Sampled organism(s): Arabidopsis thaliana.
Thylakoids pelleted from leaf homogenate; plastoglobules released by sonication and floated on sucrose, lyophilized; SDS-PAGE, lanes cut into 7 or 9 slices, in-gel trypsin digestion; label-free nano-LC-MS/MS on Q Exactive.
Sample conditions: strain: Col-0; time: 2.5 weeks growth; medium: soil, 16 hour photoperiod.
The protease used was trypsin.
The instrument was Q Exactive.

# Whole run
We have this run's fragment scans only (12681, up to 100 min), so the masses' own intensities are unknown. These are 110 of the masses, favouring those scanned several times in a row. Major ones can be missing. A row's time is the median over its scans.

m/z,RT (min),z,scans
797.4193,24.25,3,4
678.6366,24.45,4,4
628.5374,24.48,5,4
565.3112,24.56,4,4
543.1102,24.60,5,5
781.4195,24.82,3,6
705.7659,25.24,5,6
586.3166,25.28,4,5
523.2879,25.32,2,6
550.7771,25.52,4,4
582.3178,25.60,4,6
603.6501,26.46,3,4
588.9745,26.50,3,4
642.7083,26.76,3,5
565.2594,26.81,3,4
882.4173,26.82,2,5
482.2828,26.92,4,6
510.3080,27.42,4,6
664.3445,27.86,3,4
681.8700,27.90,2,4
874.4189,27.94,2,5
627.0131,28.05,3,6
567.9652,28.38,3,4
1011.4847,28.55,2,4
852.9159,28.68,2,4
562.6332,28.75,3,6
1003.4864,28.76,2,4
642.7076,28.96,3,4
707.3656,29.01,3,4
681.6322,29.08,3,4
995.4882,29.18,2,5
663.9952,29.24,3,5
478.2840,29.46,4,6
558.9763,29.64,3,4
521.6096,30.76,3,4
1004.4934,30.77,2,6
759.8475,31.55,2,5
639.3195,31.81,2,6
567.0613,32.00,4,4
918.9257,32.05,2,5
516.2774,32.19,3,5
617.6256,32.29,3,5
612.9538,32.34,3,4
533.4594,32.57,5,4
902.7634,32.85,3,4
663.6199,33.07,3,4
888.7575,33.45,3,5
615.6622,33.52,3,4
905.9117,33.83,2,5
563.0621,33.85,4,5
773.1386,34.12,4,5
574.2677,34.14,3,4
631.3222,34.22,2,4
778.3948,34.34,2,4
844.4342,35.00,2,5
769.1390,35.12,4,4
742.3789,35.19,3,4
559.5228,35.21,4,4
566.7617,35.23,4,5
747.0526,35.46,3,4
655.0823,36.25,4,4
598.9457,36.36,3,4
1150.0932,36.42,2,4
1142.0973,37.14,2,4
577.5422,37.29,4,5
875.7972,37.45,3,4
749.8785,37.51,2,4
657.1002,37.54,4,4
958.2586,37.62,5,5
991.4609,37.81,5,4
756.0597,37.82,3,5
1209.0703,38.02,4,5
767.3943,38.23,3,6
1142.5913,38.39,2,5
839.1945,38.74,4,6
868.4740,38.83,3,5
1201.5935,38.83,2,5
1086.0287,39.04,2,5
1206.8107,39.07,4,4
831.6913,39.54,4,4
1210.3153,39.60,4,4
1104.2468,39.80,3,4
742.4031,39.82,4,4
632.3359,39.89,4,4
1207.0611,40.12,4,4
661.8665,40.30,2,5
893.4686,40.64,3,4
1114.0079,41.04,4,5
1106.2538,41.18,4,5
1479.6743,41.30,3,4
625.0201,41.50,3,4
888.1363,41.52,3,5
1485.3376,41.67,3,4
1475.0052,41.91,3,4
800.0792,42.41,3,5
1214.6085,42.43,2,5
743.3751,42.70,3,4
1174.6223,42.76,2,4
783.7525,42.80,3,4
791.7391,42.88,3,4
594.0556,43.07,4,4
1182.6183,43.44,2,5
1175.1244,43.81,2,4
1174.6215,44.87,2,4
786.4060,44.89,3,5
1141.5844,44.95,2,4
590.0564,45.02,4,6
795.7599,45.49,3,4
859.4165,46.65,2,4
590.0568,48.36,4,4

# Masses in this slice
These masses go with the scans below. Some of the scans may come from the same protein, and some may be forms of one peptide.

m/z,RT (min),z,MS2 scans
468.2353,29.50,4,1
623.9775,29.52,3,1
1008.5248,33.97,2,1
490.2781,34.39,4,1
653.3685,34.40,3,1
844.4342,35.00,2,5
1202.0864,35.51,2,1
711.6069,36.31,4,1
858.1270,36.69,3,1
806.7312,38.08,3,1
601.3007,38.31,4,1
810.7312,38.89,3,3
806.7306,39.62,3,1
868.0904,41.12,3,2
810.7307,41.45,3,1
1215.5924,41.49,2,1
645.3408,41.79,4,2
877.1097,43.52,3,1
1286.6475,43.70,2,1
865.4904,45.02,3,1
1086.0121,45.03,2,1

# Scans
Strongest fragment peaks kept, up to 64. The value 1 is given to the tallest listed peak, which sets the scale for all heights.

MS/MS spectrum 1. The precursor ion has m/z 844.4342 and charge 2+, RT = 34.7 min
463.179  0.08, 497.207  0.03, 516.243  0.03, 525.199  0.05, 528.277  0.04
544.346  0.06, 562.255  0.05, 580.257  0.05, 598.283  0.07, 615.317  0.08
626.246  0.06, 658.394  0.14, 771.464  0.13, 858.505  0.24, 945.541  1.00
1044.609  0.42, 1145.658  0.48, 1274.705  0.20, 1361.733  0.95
What it could be:
#1 YYSETVSSLNNVLAK (99%)
From: Oxygen-evolving enhancer protein 3-2, chloroplastic (PSBQ2, Q41932)
Fragment matches: 525.199 is b4-H2O+ | 544.346 is y5+ | 626.246 is b5-H2O+ | 658.394 is y6+ | 771.464 is y7+ | 858.505 is y8+ | 945.541 is y9+ | 1044.609 is y10+ | 1145.658 is y11+ | 1274.705 is y12+ | 1361.733 is y13+

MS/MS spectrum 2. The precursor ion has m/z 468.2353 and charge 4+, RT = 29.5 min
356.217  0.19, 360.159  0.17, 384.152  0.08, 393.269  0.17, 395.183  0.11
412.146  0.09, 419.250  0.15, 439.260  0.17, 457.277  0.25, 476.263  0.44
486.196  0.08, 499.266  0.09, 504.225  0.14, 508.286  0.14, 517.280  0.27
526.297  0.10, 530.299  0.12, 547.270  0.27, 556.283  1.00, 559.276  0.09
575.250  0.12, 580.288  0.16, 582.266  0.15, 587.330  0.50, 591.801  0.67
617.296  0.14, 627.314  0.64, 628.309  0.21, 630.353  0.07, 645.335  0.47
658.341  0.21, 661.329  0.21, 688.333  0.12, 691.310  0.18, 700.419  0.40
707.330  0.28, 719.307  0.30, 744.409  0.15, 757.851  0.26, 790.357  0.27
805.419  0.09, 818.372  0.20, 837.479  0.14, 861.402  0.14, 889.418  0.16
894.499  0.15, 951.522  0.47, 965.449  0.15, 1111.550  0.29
What it could be:
#1 IEITC(+57.02)AAC(+57.02)GGHLGHVFK (99%)
From: Peptide methionine sulfoxide reductase B2, chloroplastic (MSRB2, Q9C5C8)
Fragment matches: 356.217 is b3+ | 439.260 is b4-H2O+ | 476.263 is y9++ | 530.299 is y4+ | 556.283 is y10++ | 587.330 is y5+ | 591.801 is y11++ | 617.296 is b5+ | 627.314 is y12++ | 688.333 is b6+ | 700.419 is y6+ | 707.330 is y13++ | 757.851 is y14++ | 837.479 is y7+ | 894.499 is y8+ | 951.522 is y9+ | 1111.550 is y10+

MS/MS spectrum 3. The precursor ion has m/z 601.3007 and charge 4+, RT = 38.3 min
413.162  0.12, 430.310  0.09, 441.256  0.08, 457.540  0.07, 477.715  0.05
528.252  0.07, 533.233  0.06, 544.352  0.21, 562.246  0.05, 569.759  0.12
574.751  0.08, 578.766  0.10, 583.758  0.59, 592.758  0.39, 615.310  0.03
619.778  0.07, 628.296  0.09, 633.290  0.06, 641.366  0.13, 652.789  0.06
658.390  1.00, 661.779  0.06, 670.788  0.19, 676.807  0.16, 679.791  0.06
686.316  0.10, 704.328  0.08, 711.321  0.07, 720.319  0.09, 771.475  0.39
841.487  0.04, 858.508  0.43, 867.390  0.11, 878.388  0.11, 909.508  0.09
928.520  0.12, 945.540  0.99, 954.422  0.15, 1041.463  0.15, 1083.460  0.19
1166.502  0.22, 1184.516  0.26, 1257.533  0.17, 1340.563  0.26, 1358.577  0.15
Against scan 1, this peptide measures about 714.32 Da heavier. The peaks in common include scan 1's y5+, y6+, y7+, y8+ and y9+.
What it could be:
#1 SSPDAEKYYSETVSSLNNVLAK (90%)
From: Oxygen-evolving enhancer protein 3-2, chloroplastic (PSBQ2, Q41932)
Fragment matches: 430.310 is y4+ | 544.352 is y5+ | 641.366 is y6-NH3+ | 658.390 is y6+ | 670.788 is b12-H2O++ | 679.791 is b12++ | 704.328 is PDAEKY internal | 720.319 is b13-H2O++ | 771.475 is y7+ | 841.487 is y8-NH3+ | 858.508 is y8+ | 878.388 is b8+ | 928.520 is y9-NH3+ | 945.540 is y9+ | 1041.463 is b9+ | 1257.533 is b11+ | 1340.563 is b12-H2O+ | 1358.577 is b12+

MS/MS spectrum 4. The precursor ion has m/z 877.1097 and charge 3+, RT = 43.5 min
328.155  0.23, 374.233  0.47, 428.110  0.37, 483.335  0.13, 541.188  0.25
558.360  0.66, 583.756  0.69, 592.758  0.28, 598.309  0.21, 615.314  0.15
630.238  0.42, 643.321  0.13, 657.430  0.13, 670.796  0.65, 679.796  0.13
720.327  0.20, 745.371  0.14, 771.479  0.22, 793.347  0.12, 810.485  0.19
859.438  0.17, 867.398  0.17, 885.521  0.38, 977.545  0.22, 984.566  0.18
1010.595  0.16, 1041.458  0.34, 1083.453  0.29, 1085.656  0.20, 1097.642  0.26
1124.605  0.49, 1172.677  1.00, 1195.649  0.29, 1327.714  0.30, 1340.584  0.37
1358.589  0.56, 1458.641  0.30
What it could be:
#1 SSPDAEKYYSETVSSLNNVLAK(+57.02)LG (35%)
From: Oxygen-evolving enhancer protein 3-2, chloroplastic (PSBQ2, Q41932), if the peptide is right
Fragment matches: 374.233 is y3+ | 483.335 is LAK(+57.02)L internal | 558.360 is y5+ | 657.430 is y6+ | 670.796 is b12-H2O++ | 679.796 is b12++ | 720.327 is b13-H2O++ | 771.479 is y7+ | 885.521 is y8+ | 1041.458 is b9+ | 1085.656 is y10+ | 1172.677 is y11+ | 1340.584 is b12-H2O+ | 1358.589 is b12+

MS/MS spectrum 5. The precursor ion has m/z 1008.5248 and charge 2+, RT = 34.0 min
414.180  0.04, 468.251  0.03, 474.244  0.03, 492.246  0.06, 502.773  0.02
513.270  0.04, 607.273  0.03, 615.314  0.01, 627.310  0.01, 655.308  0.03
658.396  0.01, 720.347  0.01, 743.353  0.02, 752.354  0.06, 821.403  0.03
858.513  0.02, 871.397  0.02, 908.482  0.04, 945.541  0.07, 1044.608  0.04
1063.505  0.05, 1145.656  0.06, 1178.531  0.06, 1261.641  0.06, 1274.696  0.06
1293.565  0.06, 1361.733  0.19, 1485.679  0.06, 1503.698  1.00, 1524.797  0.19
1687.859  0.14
Compared with scan 1, this peptide measures about 328.18 Da heavier. The peaks in common include that scan's y6+, y8+, y9+, y10+, y11+, y12+ and y13+.
What it could be:
#1 AEKYYSETVSSLNNVLAK (99%)
From: Oxygen-evolving enhancer protein 3-2, chloroplastic (PSBQ2, Q41932)
Fragment matches: 492.246 is b4+ | 655.308 is b5+ | 658.396 is y6+ | 858.513 is y8+ | 908.482 is y16++ | 945.541 is y9+ | 1044.608 is y10+ | 1145.656 is y11+ | 1274.696 is y12+ | 1361.733 is y13+ | 1524.797 is y14+ | 1687.859 is y15+

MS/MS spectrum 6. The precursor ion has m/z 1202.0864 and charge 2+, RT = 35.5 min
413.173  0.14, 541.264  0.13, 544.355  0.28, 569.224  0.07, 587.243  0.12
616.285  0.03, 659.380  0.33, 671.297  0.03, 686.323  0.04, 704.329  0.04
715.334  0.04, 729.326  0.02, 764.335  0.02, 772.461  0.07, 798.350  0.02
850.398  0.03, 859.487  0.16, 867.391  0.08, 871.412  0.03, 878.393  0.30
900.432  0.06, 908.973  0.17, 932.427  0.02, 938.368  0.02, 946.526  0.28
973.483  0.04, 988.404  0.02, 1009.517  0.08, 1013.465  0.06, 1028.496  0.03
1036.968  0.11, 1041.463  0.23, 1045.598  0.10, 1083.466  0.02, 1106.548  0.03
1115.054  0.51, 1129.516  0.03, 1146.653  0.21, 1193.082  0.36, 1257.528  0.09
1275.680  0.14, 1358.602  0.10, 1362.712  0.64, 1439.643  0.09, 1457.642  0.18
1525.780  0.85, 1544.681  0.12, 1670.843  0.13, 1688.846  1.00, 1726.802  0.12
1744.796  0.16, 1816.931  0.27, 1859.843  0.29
Against scan 3, this peptide measures about 0.98 Da heavier. Shared peaks include scan 3's b8+, b9+, b11+ and y5+. Shifted by that mass: that scan's y6+ to 659.380, y7+ to 772.461, y8+ to 859.487, y9+ to 946.526.
What it could be:
#1 SSPDAEKYYSETVSSLN(+0.98)NVLAK (95%)
From: Oxygen-evolving enhancer protein 3-2, chloroplastic (PSBQ2, Q41932)
Fragment matches: 541.264 is PDAEK internal | 544.355 is y5+ | 569.224 is b6-H2O+ | 659.380 is y6+ | 704.329 is PDAEKY internal | 715.334 is b7+ | 729.326 is b13++ | 764.335 is b14-NH3++ | 772.461 is y7+ | 850.398 is a8+ | 859.487 is y8+ | 878.393 is b8+ | 908.973 is y16++ | 946.526 is y9+ | 973.483 is y17++ | 1013.465 is a9+ | 1036.968 is b19++ | 1041.463 is b9+ | 1045.598 is y10+ | 1106.548 is y20-NH3++ | 1115.054 is y20++ | 1146.653 is y11+ | 1193.082 is prec-H2O++ | 1257.528 is b11+ | 1275.680 is y12+ | 1362.712 is y13+ | 1439.643 is b13-H2O+ | 1457.642 is b13+ | 1525.780 is y14+ | 1544.681 is b14+ | 1670.843 is y15-H2O+ | 1688.846 is y15+ | 1726.802 is b16-H2O+ | 1744.796 is b16+ | 1816.931 is y16+ | 1859.843 is b17+

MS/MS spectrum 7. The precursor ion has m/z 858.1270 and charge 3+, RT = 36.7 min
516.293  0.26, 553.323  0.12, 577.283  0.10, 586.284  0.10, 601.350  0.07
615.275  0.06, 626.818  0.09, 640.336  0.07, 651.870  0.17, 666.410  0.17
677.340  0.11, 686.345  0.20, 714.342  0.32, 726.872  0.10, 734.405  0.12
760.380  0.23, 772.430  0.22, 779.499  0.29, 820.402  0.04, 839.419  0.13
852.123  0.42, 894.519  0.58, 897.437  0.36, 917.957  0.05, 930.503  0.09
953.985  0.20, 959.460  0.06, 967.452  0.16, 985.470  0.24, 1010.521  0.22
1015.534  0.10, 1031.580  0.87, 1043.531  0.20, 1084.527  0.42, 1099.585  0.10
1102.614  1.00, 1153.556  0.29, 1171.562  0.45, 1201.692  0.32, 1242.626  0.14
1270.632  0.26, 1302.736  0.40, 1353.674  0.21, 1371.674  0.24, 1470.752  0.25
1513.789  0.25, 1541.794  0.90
What it could be:
#1 (+42.01)-AEESRVPSSVSVTVAHDLLLAGHR (99%)
From: Thiosulfate sulfurtransferase 16, chloroplastic (STR16, Q39129)
Fragment matches: 516.293 is y9++ | 553.323 is y5+ | 577.283 is b11-H2O++ | 586.284 is b11++ | 601.350 is y11++ | 615.275 is b5+ | 626.818 is b12-H2O++ | 651.870 is y12++ | 666.410 is y6+ | 677.340 is b13-H2O++ | 686.345 is b13++ | 714.342 is b6+ | 726.872 is b14-H2O++ | 779.499 is y7+ | 852.123 is prec-H2O+++ | 894.519 is y8+ | 897.437 is b17++ | 953.985 is b18++ | 967.452 is b9-H2O+ | 985.470 is b9+ | 1010.521 is b19++ | 1031.580 is y9+ | 1084.527 is b10+ | 1102.614 is y10+ | 1153.556 is b11-H2O+ | 1171.562 is b11+ | 1201.692 is y11+ | 1270.632 is b12+ | 1302.736 is y12+ | 1353.674 is b13-H2O+ | 1371.674 is b13+ | 1470.752 is b14+ | 1513.789 is a15+ | 1541.794 is b15+

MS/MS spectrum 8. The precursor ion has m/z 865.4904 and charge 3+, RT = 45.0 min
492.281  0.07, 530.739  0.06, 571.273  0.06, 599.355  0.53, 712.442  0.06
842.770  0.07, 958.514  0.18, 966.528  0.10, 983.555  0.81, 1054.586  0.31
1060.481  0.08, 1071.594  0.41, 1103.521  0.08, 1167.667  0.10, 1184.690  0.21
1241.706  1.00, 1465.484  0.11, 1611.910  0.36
What it could be:
#1 RDLNVVGFGLIGWLAPSSIPAINGK (90%)
From: Photosystem I subunit O (PSAO, Q949Q5)
Fragment matches: 492.281 is y10++ | 599.355 is y6+ | 712.442 is y7+ | 958.514 is b9+ | 966.528 is y10-NH3+ | 983.555 is y10+ | 1054.586 is y11+ | 1071.594 is b10+ | 1167.667 is y12+ | 1184.690 is b11+ | 1241.706 is b12+ | 1611.910 is b15+

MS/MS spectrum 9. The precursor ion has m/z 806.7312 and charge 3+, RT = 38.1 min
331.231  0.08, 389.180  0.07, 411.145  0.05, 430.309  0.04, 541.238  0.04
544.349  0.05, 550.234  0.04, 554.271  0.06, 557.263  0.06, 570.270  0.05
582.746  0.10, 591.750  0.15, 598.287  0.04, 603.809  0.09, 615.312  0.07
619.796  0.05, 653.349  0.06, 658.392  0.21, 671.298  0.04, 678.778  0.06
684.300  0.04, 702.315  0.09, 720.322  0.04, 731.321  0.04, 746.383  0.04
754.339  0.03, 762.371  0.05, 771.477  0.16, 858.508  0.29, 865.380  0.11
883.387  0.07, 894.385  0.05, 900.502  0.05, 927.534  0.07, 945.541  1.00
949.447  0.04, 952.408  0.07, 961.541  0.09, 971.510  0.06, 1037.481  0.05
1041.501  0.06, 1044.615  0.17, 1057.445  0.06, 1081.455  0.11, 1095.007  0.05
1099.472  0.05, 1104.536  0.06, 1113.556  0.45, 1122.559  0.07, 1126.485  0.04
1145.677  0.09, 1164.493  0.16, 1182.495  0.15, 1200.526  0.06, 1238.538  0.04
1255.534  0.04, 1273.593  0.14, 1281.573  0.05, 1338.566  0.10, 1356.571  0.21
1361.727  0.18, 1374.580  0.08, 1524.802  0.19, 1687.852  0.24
Compared with scan 3, this peptide measures about 16.00 Da heavier. Recurring here: that scan's y4+, y5+, y6+, y7+, y8+ and y9+. Shifted by that mass: that scan's b8+ to 894.385, b9+ to 1057.445, b12+ to 1374.580.
What it could be:
#1 SSP(+15.99)DAEKYYSETVSSLNNVLAK (70%)
From: Oxygen-evolving enhancer protein 3-2, chloroplastic (PSBQ2, Q41932), if the peptide is right
Fragment matches: 331.231 is y3+ | 430.309 is y4+ | 544.349 is y5+ | 557.263 is P(+15.99)DAEK internal | 658.392 is y6+ | 678.778 is b12-H2O++ | 720.322 is P(+15.99)DAEKY internal | 731.321 is b7+ | 771.477 is y7+ | 858.508 is y8+ | 894.385 is b8+ | 927.534 is y9-H2O+ | 945.541 is y9+ | 1044.615 is y10+ | 1057.445 is b9+ | 1113.556 is y20-H2O++ | 1122.559 is y20++ | 1126.485 is b10-H2O+ | 1255.534 is b11-H2O+ | 1356.571 is b12-H2O+ | 1361.727 is y13+ | 1374.580 is b12+ | 1524.802 is y14+ | 1687.852 is y15+

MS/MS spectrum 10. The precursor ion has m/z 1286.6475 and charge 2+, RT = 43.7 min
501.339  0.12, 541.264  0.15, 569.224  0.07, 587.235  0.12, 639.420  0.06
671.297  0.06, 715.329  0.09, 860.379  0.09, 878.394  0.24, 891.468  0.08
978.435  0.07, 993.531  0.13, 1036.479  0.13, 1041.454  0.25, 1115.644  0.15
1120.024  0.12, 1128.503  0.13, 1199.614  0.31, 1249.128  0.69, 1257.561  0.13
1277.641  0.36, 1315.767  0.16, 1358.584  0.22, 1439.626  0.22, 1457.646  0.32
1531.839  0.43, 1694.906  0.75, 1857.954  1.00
Compared with scan 3, the neutral mass is about 170.11 Da heavier. Recurring here: scan 3's b8+, b9+ and b12+. Moved by the same mass: that scan's y9+ to 1115.644 (y11+ here).
What it could be:
#1 SSPDAEKYYSETVSSLNNVLAKLG (90%)
From: Oxygen-evolving enhancer protein 3-2, chloroplastic (PSBQ2, Q41932)
Fragment matches: 501.339 is y5+ | 541.264 is PDAEK internal | 569.224 is b6-H2O+ | 587.235 is b6+ | 715.329 is b7+ | 860.379 is b8-H2O+ | 878.394 is b8+ | 978.435 is b18-NH3++ | 993.531 is y18++ | 1036.479 is b19++ | 1041.454 is b9+ | 1115.644 is y11+ | 1120.024 is b21-NH3++ | 1128.503 is b10+ | 1199.614 is y22++ | 1249.128 is b23++ | 1277.641 is prec-H2O++ | 1315.767 is y13+ | 1358.584 is b12+ | 1439.626 is b13-H2O+ | 1457.646 is b13+ | 1531.839 is y15+ | 1694.906 is y16+ | 1857.954 is y17+

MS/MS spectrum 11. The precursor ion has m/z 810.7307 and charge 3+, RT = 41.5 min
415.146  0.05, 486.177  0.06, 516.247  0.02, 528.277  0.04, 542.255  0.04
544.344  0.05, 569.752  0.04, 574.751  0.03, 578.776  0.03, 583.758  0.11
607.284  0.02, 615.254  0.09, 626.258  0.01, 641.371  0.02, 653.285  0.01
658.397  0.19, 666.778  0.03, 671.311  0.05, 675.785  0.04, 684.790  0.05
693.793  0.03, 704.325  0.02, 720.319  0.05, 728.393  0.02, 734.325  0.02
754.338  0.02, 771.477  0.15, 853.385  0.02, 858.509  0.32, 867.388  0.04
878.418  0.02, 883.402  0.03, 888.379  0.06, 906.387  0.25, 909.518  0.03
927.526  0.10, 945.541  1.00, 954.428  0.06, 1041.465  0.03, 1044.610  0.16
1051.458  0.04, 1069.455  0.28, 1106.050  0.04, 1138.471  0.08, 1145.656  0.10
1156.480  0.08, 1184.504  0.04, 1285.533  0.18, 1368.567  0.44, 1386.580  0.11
What it could be:
#1 S(+27.99)SPDAEKYYSETVSSLNNVLAK (30%)
#2 SS(+27.99)PDAEKYYSETVSSLNNVLAK (30%)
#3 (+27.99)-SSPDAEKYYSETVSSLNNVLAK (30%)
The fragments leave the site open.
From: Oxygen-evolving enhancer protein 3-2, chloroplastic (PSBQ2, Q41932)
Fragment matches (first sequence): 415.146 is b4+ | 544.344 is y5+ | 641.371 is y6-NH3+ | 658.397 is y6+ | 684.790 is b12-H2O++ | 693.793 is b12++ | 704.325 is PDAEKY internal | 734.325 is b13-H2O++ | 771.477 is y7+ | 858.509 is y8+ | 888.379 is b8-H2O+ | 906.387 is b8+ | 927.526 is y9-H2O+ | 945.541 is y9+ | 1041.465 is b19-H2O++ | 1044.610 is y10+ | 1069.455 is b9+ | 1106.050 is y20-NH3++ | 1138.471 is b10-H2O+ | 1145.656 is y11+ | 1156.480 is b10+ | 1285.533 is b11+ | 1368.567 is b12-H2O+ | 1386.580 is b12+

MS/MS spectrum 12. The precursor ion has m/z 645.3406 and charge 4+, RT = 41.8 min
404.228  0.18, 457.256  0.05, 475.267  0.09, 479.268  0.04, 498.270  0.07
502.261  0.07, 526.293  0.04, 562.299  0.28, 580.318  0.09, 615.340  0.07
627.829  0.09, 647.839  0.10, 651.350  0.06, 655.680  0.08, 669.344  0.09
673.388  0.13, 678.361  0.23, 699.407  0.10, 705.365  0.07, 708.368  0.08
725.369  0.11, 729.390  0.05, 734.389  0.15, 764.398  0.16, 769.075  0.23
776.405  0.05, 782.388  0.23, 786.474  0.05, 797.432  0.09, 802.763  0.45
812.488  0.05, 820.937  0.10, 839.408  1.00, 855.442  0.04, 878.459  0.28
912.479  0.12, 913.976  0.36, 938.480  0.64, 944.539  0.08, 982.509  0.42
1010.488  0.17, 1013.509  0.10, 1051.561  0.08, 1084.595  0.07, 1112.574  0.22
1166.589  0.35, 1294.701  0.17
What it could be:
#1 ATTDLLHAGFTGVKDIVGGYSAWAK (99%)
From: Thiosulfate sulfurtransferase 16, chloroplastic (STR16, Q39129)
Fragment matches: 404.228 is y3+ | 457.256 is y4-H2O+ | 475.267 is y4+ | 502.261 is b5+ | 562.299 is y5+ | 615.340 is b6+ | 647.839 is y12++ | 725.369 is y6+ | 734.389 is b7-H2O+ | 764.398 is b15++ | 769.075 is y22+++ | 776.405 is y15++ | 782.388 is y7+ | 802.763 is y23+++ | 820.937 is b16++ | 839.408 is y8+ | 878.459 is y17++ | 913.976 is y18++ | 938.480 is y9+ | 982.509 is y19++ | 1051.561 is y10+ | 1166.589 is y11+ | 1294.701 is y12+

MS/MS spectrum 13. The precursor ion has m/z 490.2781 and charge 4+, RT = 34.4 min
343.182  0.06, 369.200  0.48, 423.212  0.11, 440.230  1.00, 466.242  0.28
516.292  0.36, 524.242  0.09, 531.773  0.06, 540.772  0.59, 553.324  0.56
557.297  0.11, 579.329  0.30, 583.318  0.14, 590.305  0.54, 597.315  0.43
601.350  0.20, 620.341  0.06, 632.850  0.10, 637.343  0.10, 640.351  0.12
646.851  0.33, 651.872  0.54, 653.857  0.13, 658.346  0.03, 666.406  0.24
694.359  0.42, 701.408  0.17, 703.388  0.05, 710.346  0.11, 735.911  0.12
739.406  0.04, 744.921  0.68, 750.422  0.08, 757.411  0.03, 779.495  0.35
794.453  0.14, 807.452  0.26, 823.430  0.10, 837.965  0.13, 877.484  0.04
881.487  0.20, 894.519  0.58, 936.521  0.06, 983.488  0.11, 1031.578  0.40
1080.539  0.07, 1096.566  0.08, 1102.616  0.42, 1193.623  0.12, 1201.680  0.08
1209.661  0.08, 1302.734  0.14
Against scan 7, this peptide measures about 614.28 Da lighter. The peaks in common include scan 7's y8+, y9+, y9++, y10+, y11+, y11++, y12+ and y12++. Shifted by that mass, divided by the ion's charge: that scan's b11+ to 557.297 (b6+ here), b13+ to 757.411 (b8+ here), b17++ to 590.305 (b12++ here), b18++ to 646.851 (b13++ here), b19++ to 703.388 (b14++ here).
What it could be:
#1 VPSSVSVTVAHDLLLAGHR (99%)
From: Thiosulfate sulfurtransferase 16, chloroplastic (STR16, Q39129)
Fragment matches: 369.200 is y3+ | 423.212 is y4-NH3+ | 440.230 is y4+ | 516.292 is y9++ | 553.324 is y5+ | 557.297 is b6+ | 590.305 is b12++ | 601.350 is y11++ | 620.341 is y18+++ | 646.851 is b13++ | 651.872 is y12++ | 666.406 is y6+ | 701.408 is y13++ | 703.388 is b14++ | 735.911 is y14-H2O++ | 739.406 is b8-H2O+ | 744.921 is y14++ | 757.411 is b8+ | 779.495 is y7+ | 794.453 is y15++ | 837.965 is y16++ | 877.484 is y8-NH3+ | 881.487 is y17++ | 894.519 is y8+ | 1031.578 is y9+ | 1102.616 is y10+ | 1201.680 is y11+ | 1302.734 is y12+

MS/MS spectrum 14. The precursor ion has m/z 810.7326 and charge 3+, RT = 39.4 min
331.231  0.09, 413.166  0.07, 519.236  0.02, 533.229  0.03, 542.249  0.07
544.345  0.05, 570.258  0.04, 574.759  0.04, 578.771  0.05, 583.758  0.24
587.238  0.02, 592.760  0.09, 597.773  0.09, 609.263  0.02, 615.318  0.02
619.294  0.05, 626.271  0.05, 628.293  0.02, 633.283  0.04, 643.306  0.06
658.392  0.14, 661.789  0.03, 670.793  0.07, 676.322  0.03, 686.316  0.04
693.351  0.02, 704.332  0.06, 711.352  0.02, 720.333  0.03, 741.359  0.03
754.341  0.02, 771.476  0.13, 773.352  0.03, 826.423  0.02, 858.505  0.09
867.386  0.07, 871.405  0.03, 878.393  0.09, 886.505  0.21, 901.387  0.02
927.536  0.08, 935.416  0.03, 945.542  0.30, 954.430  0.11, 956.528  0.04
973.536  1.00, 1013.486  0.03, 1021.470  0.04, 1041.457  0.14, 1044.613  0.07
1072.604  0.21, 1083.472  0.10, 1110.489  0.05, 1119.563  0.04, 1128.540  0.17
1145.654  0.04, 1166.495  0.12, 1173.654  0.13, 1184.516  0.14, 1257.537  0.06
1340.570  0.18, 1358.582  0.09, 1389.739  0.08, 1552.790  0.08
What it could be:
#1 SSPDAEKYYSETVSS(+27.99)LNNVLAK (50%)
#2 SSPDAEKYYSETVS(+27.99)SLNNVLAK (35%)
The fragments leave the site open.
From: Oxygen-evolving enhancer protein 3-2, chloroplastic (PSBQ2, Q41932)
Fragment matches (first sequence): 413.166 is PDAE internal | 544.345 is y5+ | 587.238 is b6+ | 658.392 is y6+ | 670.793 is b12-H2O++ | 704.332 is PDAEKY internal | 771.476 is y7+ | 878.393 is b8+ | 886.505 is y8+ | 935.416 is b17-NH3++ | 973.536 is y9+ | 1041.457 is b9+ | 1072.604 is y10+ | 1110.489 is b10-H2O+ | 1119.563 is y20-H2O++ | 1173.654 is y11+ | 1257.537 is b11+ | 1340.570 is b12-H2O+ | 1358.582 is b12+ | 1389.739 is y13+ | 1552.790 is y14+

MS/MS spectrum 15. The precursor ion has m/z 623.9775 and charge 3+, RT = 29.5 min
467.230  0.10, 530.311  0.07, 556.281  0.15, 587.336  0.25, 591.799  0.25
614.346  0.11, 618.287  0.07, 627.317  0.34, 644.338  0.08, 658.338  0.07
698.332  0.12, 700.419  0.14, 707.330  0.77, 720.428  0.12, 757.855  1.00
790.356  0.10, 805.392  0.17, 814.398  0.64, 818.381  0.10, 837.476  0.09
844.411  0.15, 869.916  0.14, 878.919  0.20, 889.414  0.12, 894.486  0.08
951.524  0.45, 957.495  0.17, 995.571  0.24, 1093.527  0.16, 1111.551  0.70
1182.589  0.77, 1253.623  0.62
Same neutral mass as scan 2, at another charge and at about the same time. Shared peaks include scan 2's y7+, y9+, y10+, y10++, y11++, y12++, y13++ and y14++.
What it could be:
#1 IEITC(+57.02)AAC(+57.02)GGHLGHVFK (99%)
From: Peptide methionine sulfoxide reductase B2, chloroplastic (MSRB2, Q9C5C8)
Fragment matches: 530.311 is y4+ | 556.281 is y10++ | 587.336 is y5+ | 591.799 is y11++ | 627.317 is y12++ | 700.419 is y6+ | 707.330 is y13++ | 757.855 is y14++ | 805.392 is y15-H2O++ | 814.398 is y15++ | 837.476 is y7+ | 869.916 is y16-H2O++ | 878.919 is y16++ | 951.524 is y9+ | 1111.551 is y10+ | 1182.589 is y11+ | 1253.623 is y12+

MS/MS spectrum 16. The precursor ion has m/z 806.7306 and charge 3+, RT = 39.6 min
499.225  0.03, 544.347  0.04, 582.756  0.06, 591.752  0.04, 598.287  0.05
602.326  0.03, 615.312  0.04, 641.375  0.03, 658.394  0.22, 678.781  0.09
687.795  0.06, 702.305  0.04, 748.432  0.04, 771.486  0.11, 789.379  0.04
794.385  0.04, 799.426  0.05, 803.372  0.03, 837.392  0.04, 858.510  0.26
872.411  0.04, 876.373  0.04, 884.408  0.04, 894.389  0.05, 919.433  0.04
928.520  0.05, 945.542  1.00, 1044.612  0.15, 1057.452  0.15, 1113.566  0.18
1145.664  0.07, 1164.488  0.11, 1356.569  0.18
What it could be:
#1 SSP(+15.99)DAEKYYSETVSSLNNVLAK (35%)
From: Oxygen-evolving enhancer protein 3-2, chloroplastic (PSBQ2, Q41932), if the peptide is right
Fragment matches: 544.347 is y5+ | 641.375 is y6-NH3+ | 658.394 is y6+ | 678.781 is b12-H2O++ | 687.795 is b12++ | 771.486 is y7+ | 858.510 is y8+ | 876.373 is b8-H2O+ | 894.389 is b8+ | 928.520 is y9-NH3+ | 945.542 is y9+ | 1044.612 is y10+ | 1057.452 is b9+ | 1113.566 is y20-H2O++ | 1145.664 is y11+ | 1356.569 is b12-H2O+

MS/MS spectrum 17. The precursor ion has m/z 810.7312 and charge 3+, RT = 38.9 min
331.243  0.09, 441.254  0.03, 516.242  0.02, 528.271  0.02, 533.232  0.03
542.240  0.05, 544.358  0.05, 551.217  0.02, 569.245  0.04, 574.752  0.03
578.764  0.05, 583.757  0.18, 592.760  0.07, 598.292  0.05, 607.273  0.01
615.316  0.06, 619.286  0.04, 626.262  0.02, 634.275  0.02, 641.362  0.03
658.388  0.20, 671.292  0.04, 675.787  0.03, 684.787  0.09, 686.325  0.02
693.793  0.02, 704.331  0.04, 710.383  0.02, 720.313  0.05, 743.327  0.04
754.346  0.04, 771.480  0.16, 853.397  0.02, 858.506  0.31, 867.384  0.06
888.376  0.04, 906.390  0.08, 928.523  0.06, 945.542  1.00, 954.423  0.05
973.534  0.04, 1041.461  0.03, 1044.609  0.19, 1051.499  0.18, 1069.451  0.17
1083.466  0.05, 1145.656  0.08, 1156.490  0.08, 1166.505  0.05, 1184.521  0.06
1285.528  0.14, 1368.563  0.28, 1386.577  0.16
What it could be:
#1 S(+27.99)SPDAEKYYSETVSSLNNVLAK (15%)
#2 SS(+27.99)PDAEKYYSETVSSLNNVLAK (15%)
#3 (+27.99)-SSPDAEKYYSETVSSLNNVLAK (5%)
The fragments leave the site open.
From: Oxygen-evolving enhancer protein 3-2, chloroplastic (PSBQ2, Q41932), if the peptide is right
Fragment matches (first sequence): 641.362 is y6-NH3+ | 658.388 is y6+ | 684.787 is b12-H2O++ | 693.793 is b12++ | 704.331 is PDAEKY internal | 743.327 is b7+ | 771.480 is y7+ | 858.506 is y8+ | 888.376 is b8-H2O+ | 906.390 is b8+ | 928.523 is y9-NH3+ | 945.542 is y9+ | 1041.461 is b19-H2O++ | 1044.609 is y10+ | 1069.451 is b9+ | 1145.656 is y11+ | 1156.490 is b10+ | 1285.528 is b11+ | 1368.563 is b12-H2O+ | 1386.577 is b12+

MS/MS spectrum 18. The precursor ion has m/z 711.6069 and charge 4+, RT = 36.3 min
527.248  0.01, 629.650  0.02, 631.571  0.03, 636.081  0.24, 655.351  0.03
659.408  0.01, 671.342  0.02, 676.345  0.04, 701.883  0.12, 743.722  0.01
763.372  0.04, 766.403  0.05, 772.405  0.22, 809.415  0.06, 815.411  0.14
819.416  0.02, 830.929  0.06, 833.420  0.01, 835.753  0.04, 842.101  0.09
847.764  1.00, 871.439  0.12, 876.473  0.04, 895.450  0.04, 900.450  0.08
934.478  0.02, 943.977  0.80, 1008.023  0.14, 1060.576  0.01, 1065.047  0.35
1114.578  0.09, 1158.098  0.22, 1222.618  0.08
What it could be:
#1 GSSAPESVNKPEEEWRAILSPEQFR (99%)
From: Peptide methionine sulfoxide reductase B2, chloroplastic (MSRB2, Q9C5C8)
Fragment matches: 527.248 is PESVN internal | 629.650 is y15+++ | 676.345 is y5+ | 701.883 is y11++ | 763.372 is y6+ | 766.403 is y12++ | 772.405 is y19+++ | 815.411 is y20+++ | 830.929 is y13++ | 847.764 is y21+++ | 871.439 is y22+++ | 876.473 is y7+ | 895.450 is y14++ | 900.450 is y23+++ | 943.977 is y15++ | 1008.023 is y16++ | 1060.576 is y9+ | 1065.047 is y17++ | 1114.578 is y18++ | 1158.098 is y19++ | 1222.618 is y20++

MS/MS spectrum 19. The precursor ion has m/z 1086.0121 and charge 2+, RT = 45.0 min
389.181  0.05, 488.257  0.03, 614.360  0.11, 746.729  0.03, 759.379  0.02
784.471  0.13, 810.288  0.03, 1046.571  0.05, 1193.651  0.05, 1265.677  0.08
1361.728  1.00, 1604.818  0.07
What it could be:
#1 FDSGC(+57.02)GWPAFFDGLPGAITR (90%)
From: Peptide methionine sulfoxide reductase B2, chloroplastic (MSRB2, Q9C5C8)
Fragment matches: 614.360 is y6+ | 784.471 is y8+ | 810.288 is b7+ | 1046.571 is y10+ | 1193.651 is y11+ | 1361.728 is y13+ | 1604.818 is y15+

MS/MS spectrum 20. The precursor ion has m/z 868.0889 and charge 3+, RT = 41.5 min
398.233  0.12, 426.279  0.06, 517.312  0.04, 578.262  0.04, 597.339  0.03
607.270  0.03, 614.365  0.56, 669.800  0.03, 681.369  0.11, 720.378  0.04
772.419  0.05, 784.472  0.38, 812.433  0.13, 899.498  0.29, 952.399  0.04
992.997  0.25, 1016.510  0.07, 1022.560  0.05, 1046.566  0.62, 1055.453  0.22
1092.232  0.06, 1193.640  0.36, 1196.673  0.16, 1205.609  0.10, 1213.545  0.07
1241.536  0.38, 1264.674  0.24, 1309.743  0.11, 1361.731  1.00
What it could be:
#1 STTK(+14.02)FDSGC(+57.02)GWPAFFDGLPGAITR (20%)
#2 STTKFD(+14.02)SGC(+57.02)GWPAFFDGLPGAITR (15%)
The fragments leave the site open.
From: Peptide methionine sulfoxide reductase B2, chloroplastic (MSRB2, Q9C5C8), if the peptide is right
Fragment matches (first sequence): 517.312 is y5+ | 578.262 is PAFFD internal | 597.339 is y6-NH3+ | 614.365 is y6+ | 669.800 is b12++ | 681.369 is y13++ | 784.472 is y8+ | 899.498 is y9+ | 1046.566 is y10+ | 1055.453 is b10+ | 1193.640 is y11+ | 1213.545 is a11+ | 1241.536 is b11+ | 1264.674 is y12+ | 1361.731 is y13+

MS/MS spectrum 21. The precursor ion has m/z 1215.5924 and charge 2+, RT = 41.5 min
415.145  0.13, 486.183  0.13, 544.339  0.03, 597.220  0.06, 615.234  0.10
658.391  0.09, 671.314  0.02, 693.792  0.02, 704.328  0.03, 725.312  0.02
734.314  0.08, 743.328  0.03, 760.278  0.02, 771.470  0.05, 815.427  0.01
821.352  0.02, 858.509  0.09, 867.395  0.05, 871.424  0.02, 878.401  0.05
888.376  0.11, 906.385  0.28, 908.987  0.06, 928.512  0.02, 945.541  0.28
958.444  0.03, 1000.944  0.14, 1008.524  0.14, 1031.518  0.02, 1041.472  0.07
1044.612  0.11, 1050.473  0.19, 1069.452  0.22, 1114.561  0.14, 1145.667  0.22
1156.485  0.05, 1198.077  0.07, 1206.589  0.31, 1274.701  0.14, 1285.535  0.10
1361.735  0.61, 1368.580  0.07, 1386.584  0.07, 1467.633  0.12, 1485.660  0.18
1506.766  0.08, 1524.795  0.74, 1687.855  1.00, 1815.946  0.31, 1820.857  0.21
What it could be:
#1 S(+27.99)SPDAEKYYSETVSSLNNVLAK (30%)
#2 SS(+27.99)PDAEKYYSETVSSLNNVLAK (30%)
#3 (+27.99)-SSPDAEKYYSETVSSLNNVLAK (30%)
The fragments leave the site open.
From: Oxygen-evolving enhancer protein 3-2, chloroplastic (PSBQ2, Q41932)
Fragment matches (first sequence): 415.145 is b4+ | 486.183 is b5+ | 544.339 is y5+ | 597.220 is b6-H2O+ | 615.234 is b6+ | 658.391 is y6+ | 693.792 is b12++ | 704.328 is PDAEKY internal | 725.312 is b7-H2O+ | 734.314 is b13-H2O++ | 743.328 is b7+ | 771.470 is y7+ | 821.352 is b15-H2O++ | 858.509 is y8+ | 888.376 is b8-H2O+ | 906.385 is b8+ | 928.512 is y9-NH3+ | 945.541 is y9+ | 1000.944 is b18++ | 1008.524 is y18++ | 1041.472 is b19-H2O++ | 1044.612 is y10+ | 1050.473 is b19++ | 1069.452 is b9+ | 1114.561 is y20++ | 1145.667 is y11+ | 1156.485 is b10+ | 1206.589 is prec-H2O++ | 1274.701 is y12+ | 1285.535 is b11+ | 1361.735 is y13+ | 1368.580 is b12-H2O+ | 1386.584 is b12+ | 1467.633 is b13-H2O+ | 1485.660 is b13+ | 1506.766 is y14-H2O+ | 1524.795 is y14+ | 1687.855 is y15+ | 1815.946 is y16+

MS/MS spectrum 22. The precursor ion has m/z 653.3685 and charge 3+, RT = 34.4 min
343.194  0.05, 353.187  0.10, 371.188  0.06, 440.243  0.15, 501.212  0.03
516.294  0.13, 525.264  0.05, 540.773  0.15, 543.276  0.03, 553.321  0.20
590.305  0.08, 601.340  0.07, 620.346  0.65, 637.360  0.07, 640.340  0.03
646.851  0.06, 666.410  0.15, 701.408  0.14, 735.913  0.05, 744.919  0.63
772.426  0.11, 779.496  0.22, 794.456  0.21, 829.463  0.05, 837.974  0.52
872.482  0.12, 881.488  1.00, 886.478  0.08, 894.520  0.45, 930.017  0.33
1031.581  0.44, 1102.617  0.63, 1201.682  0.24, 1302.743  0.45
The same neutral mass as scan 13, in a different charge state and at about the same time. Recurring here: that scan's y11++, y12+, y13++, y14++, y15++, y16++, y17++ and y18+++.
What it could be:
#1 VPSSVSVTVAHDLLLAGHR (99%)
From: Thiosulfate sulfurtransferase 16, chloroplastic (STR16, Q39129)
Fragment matches: 353.187 is b4-H2O+ | 371.188 is b4+ | 440.243 is y4+ | 516.294 is y9++ | 553.321 is y5+ | 590.305 is b12++ | 601.340 is y11++ | 620.346 is y18+++ | 646.851 is b13++ | 666.410 is y6+ | 701.408 is y13++ | 735.913 is y14-H2O++ | 744.919 is y14++ | 779.496 is y7+ | 794.456 is y15++ | 829.463 is y16-NH3++ | 837.974 is y16++ | 872.482 is y17-H2O++ | 881.488 is y17++ | 894.520 is y8+ | 930.017 is y18++ | 1031.581 is y9+ | 1102.617 is y10+ | 1201.682 is y11+ | 1302.743 is y12+

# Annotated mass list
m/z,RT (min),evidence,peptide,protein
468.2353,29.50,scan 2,IEITC(+57.02)AAC(+57.02)GGHLGHVFK,MSRB2
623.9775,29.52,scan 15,IEITC(+57.02)AAC(+57.02)GGHLGHVFK,MSRB2
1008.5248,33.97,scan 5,AEKYYSETVSSLNNVLAK,PSBQ2
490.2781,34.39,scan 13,VPSSVSVTVAHDLLLAGHR,STR16
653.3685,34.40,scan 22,VPSSVSVTVAHDLLLAGHR,STR16
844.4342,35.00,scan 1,YYSETVSSLNNVLAK,PSBQ2
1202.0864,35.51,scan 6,SSPDAEKYYSETVSSLN(+0.98)NVLAK,PSBQ2
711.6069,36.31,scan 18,GSSAPESVNKPEEEWRAILSPEQFR,MSRB2
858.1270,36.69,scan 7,(+42.01)-AEESRVPSSVSVTVAHDLLLAGHR,STR16
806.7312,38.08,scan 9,SSP(+15.99)DAEKYYSETVSSLNNVLAK (uncertain),"PSBQ2, if the peptide is right"
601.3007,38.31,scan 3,SSPDAEKYYSETVSSLNNVLAK,PSBQ2
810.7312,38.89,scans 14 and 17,SSPDAEKYYSETVSS(+27.99)LNNVLAK (site uncertain),PSBQ2
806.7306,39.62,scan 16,SSP(+15.99)DAEKYYSETVSSLNNVLAK (only a guess),"PSBQ2, if the peptide is right"
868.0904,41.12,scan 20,STTK(+14.02)FDSGC(+57.02)GWPAFFDGLPGAITR (only a guess),"MSRB2, if the peptide is right"
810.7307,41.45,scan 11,S(+27.99)SPDAEKYYSETVSSLNNVLAK (site uncertain),PSBQ2
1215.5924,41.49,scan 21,S(+27.99)SPDAEKYYSETVSSLNNVLAK (site uncertain),PSBQ2
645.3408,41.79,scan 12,ATTDLLHAGFTGVKDIVGGYSAWAK,STR16
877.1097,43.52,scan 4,SSPDAEKYYSETVSSLNNVLAK(+57.02)LG (only a guess),"PSBQ2, if the peptide is right"
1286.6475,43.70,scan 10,SSPDAEKYYSETVSSLNNVLAKLG,PSBQ2
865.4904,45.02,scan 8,RDLNVVGFGLIGWLAPSSIPAINGK,PSAO
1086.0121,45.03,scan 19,FDSGC(+57.02)GWPAFFDGLPGAITR,MSRB2

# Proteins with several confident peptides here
- Scans 1, 3, 5, 6, 10, 11, 14 and 21: 4 peptides of Oxygen-evolving enhancer protein 3-2, chloroplastic (PSBQ2, Q41932). These scans cover residues 207-230 of its 230 residues. Scans 4, 9, 16 and 17 may belong here too.
- Scans 2, 15, 18 and 19: 3 peptides of Peptide methionine sulfoxide reductase B2, chloroplastic (MSRB2, Q9C5C8). These scans cover residues 66-90, 130-149 and 158-174 of its 202 residues. Scan 20 may belong here too.
- Scans 7, 12, 13 and 22: 3 peptides of Thiosulfate sulfurtransferase 16, chloroplastic (STR16, Q39129). These scans cover residues 2-25 and 89-113 of its 120 residues.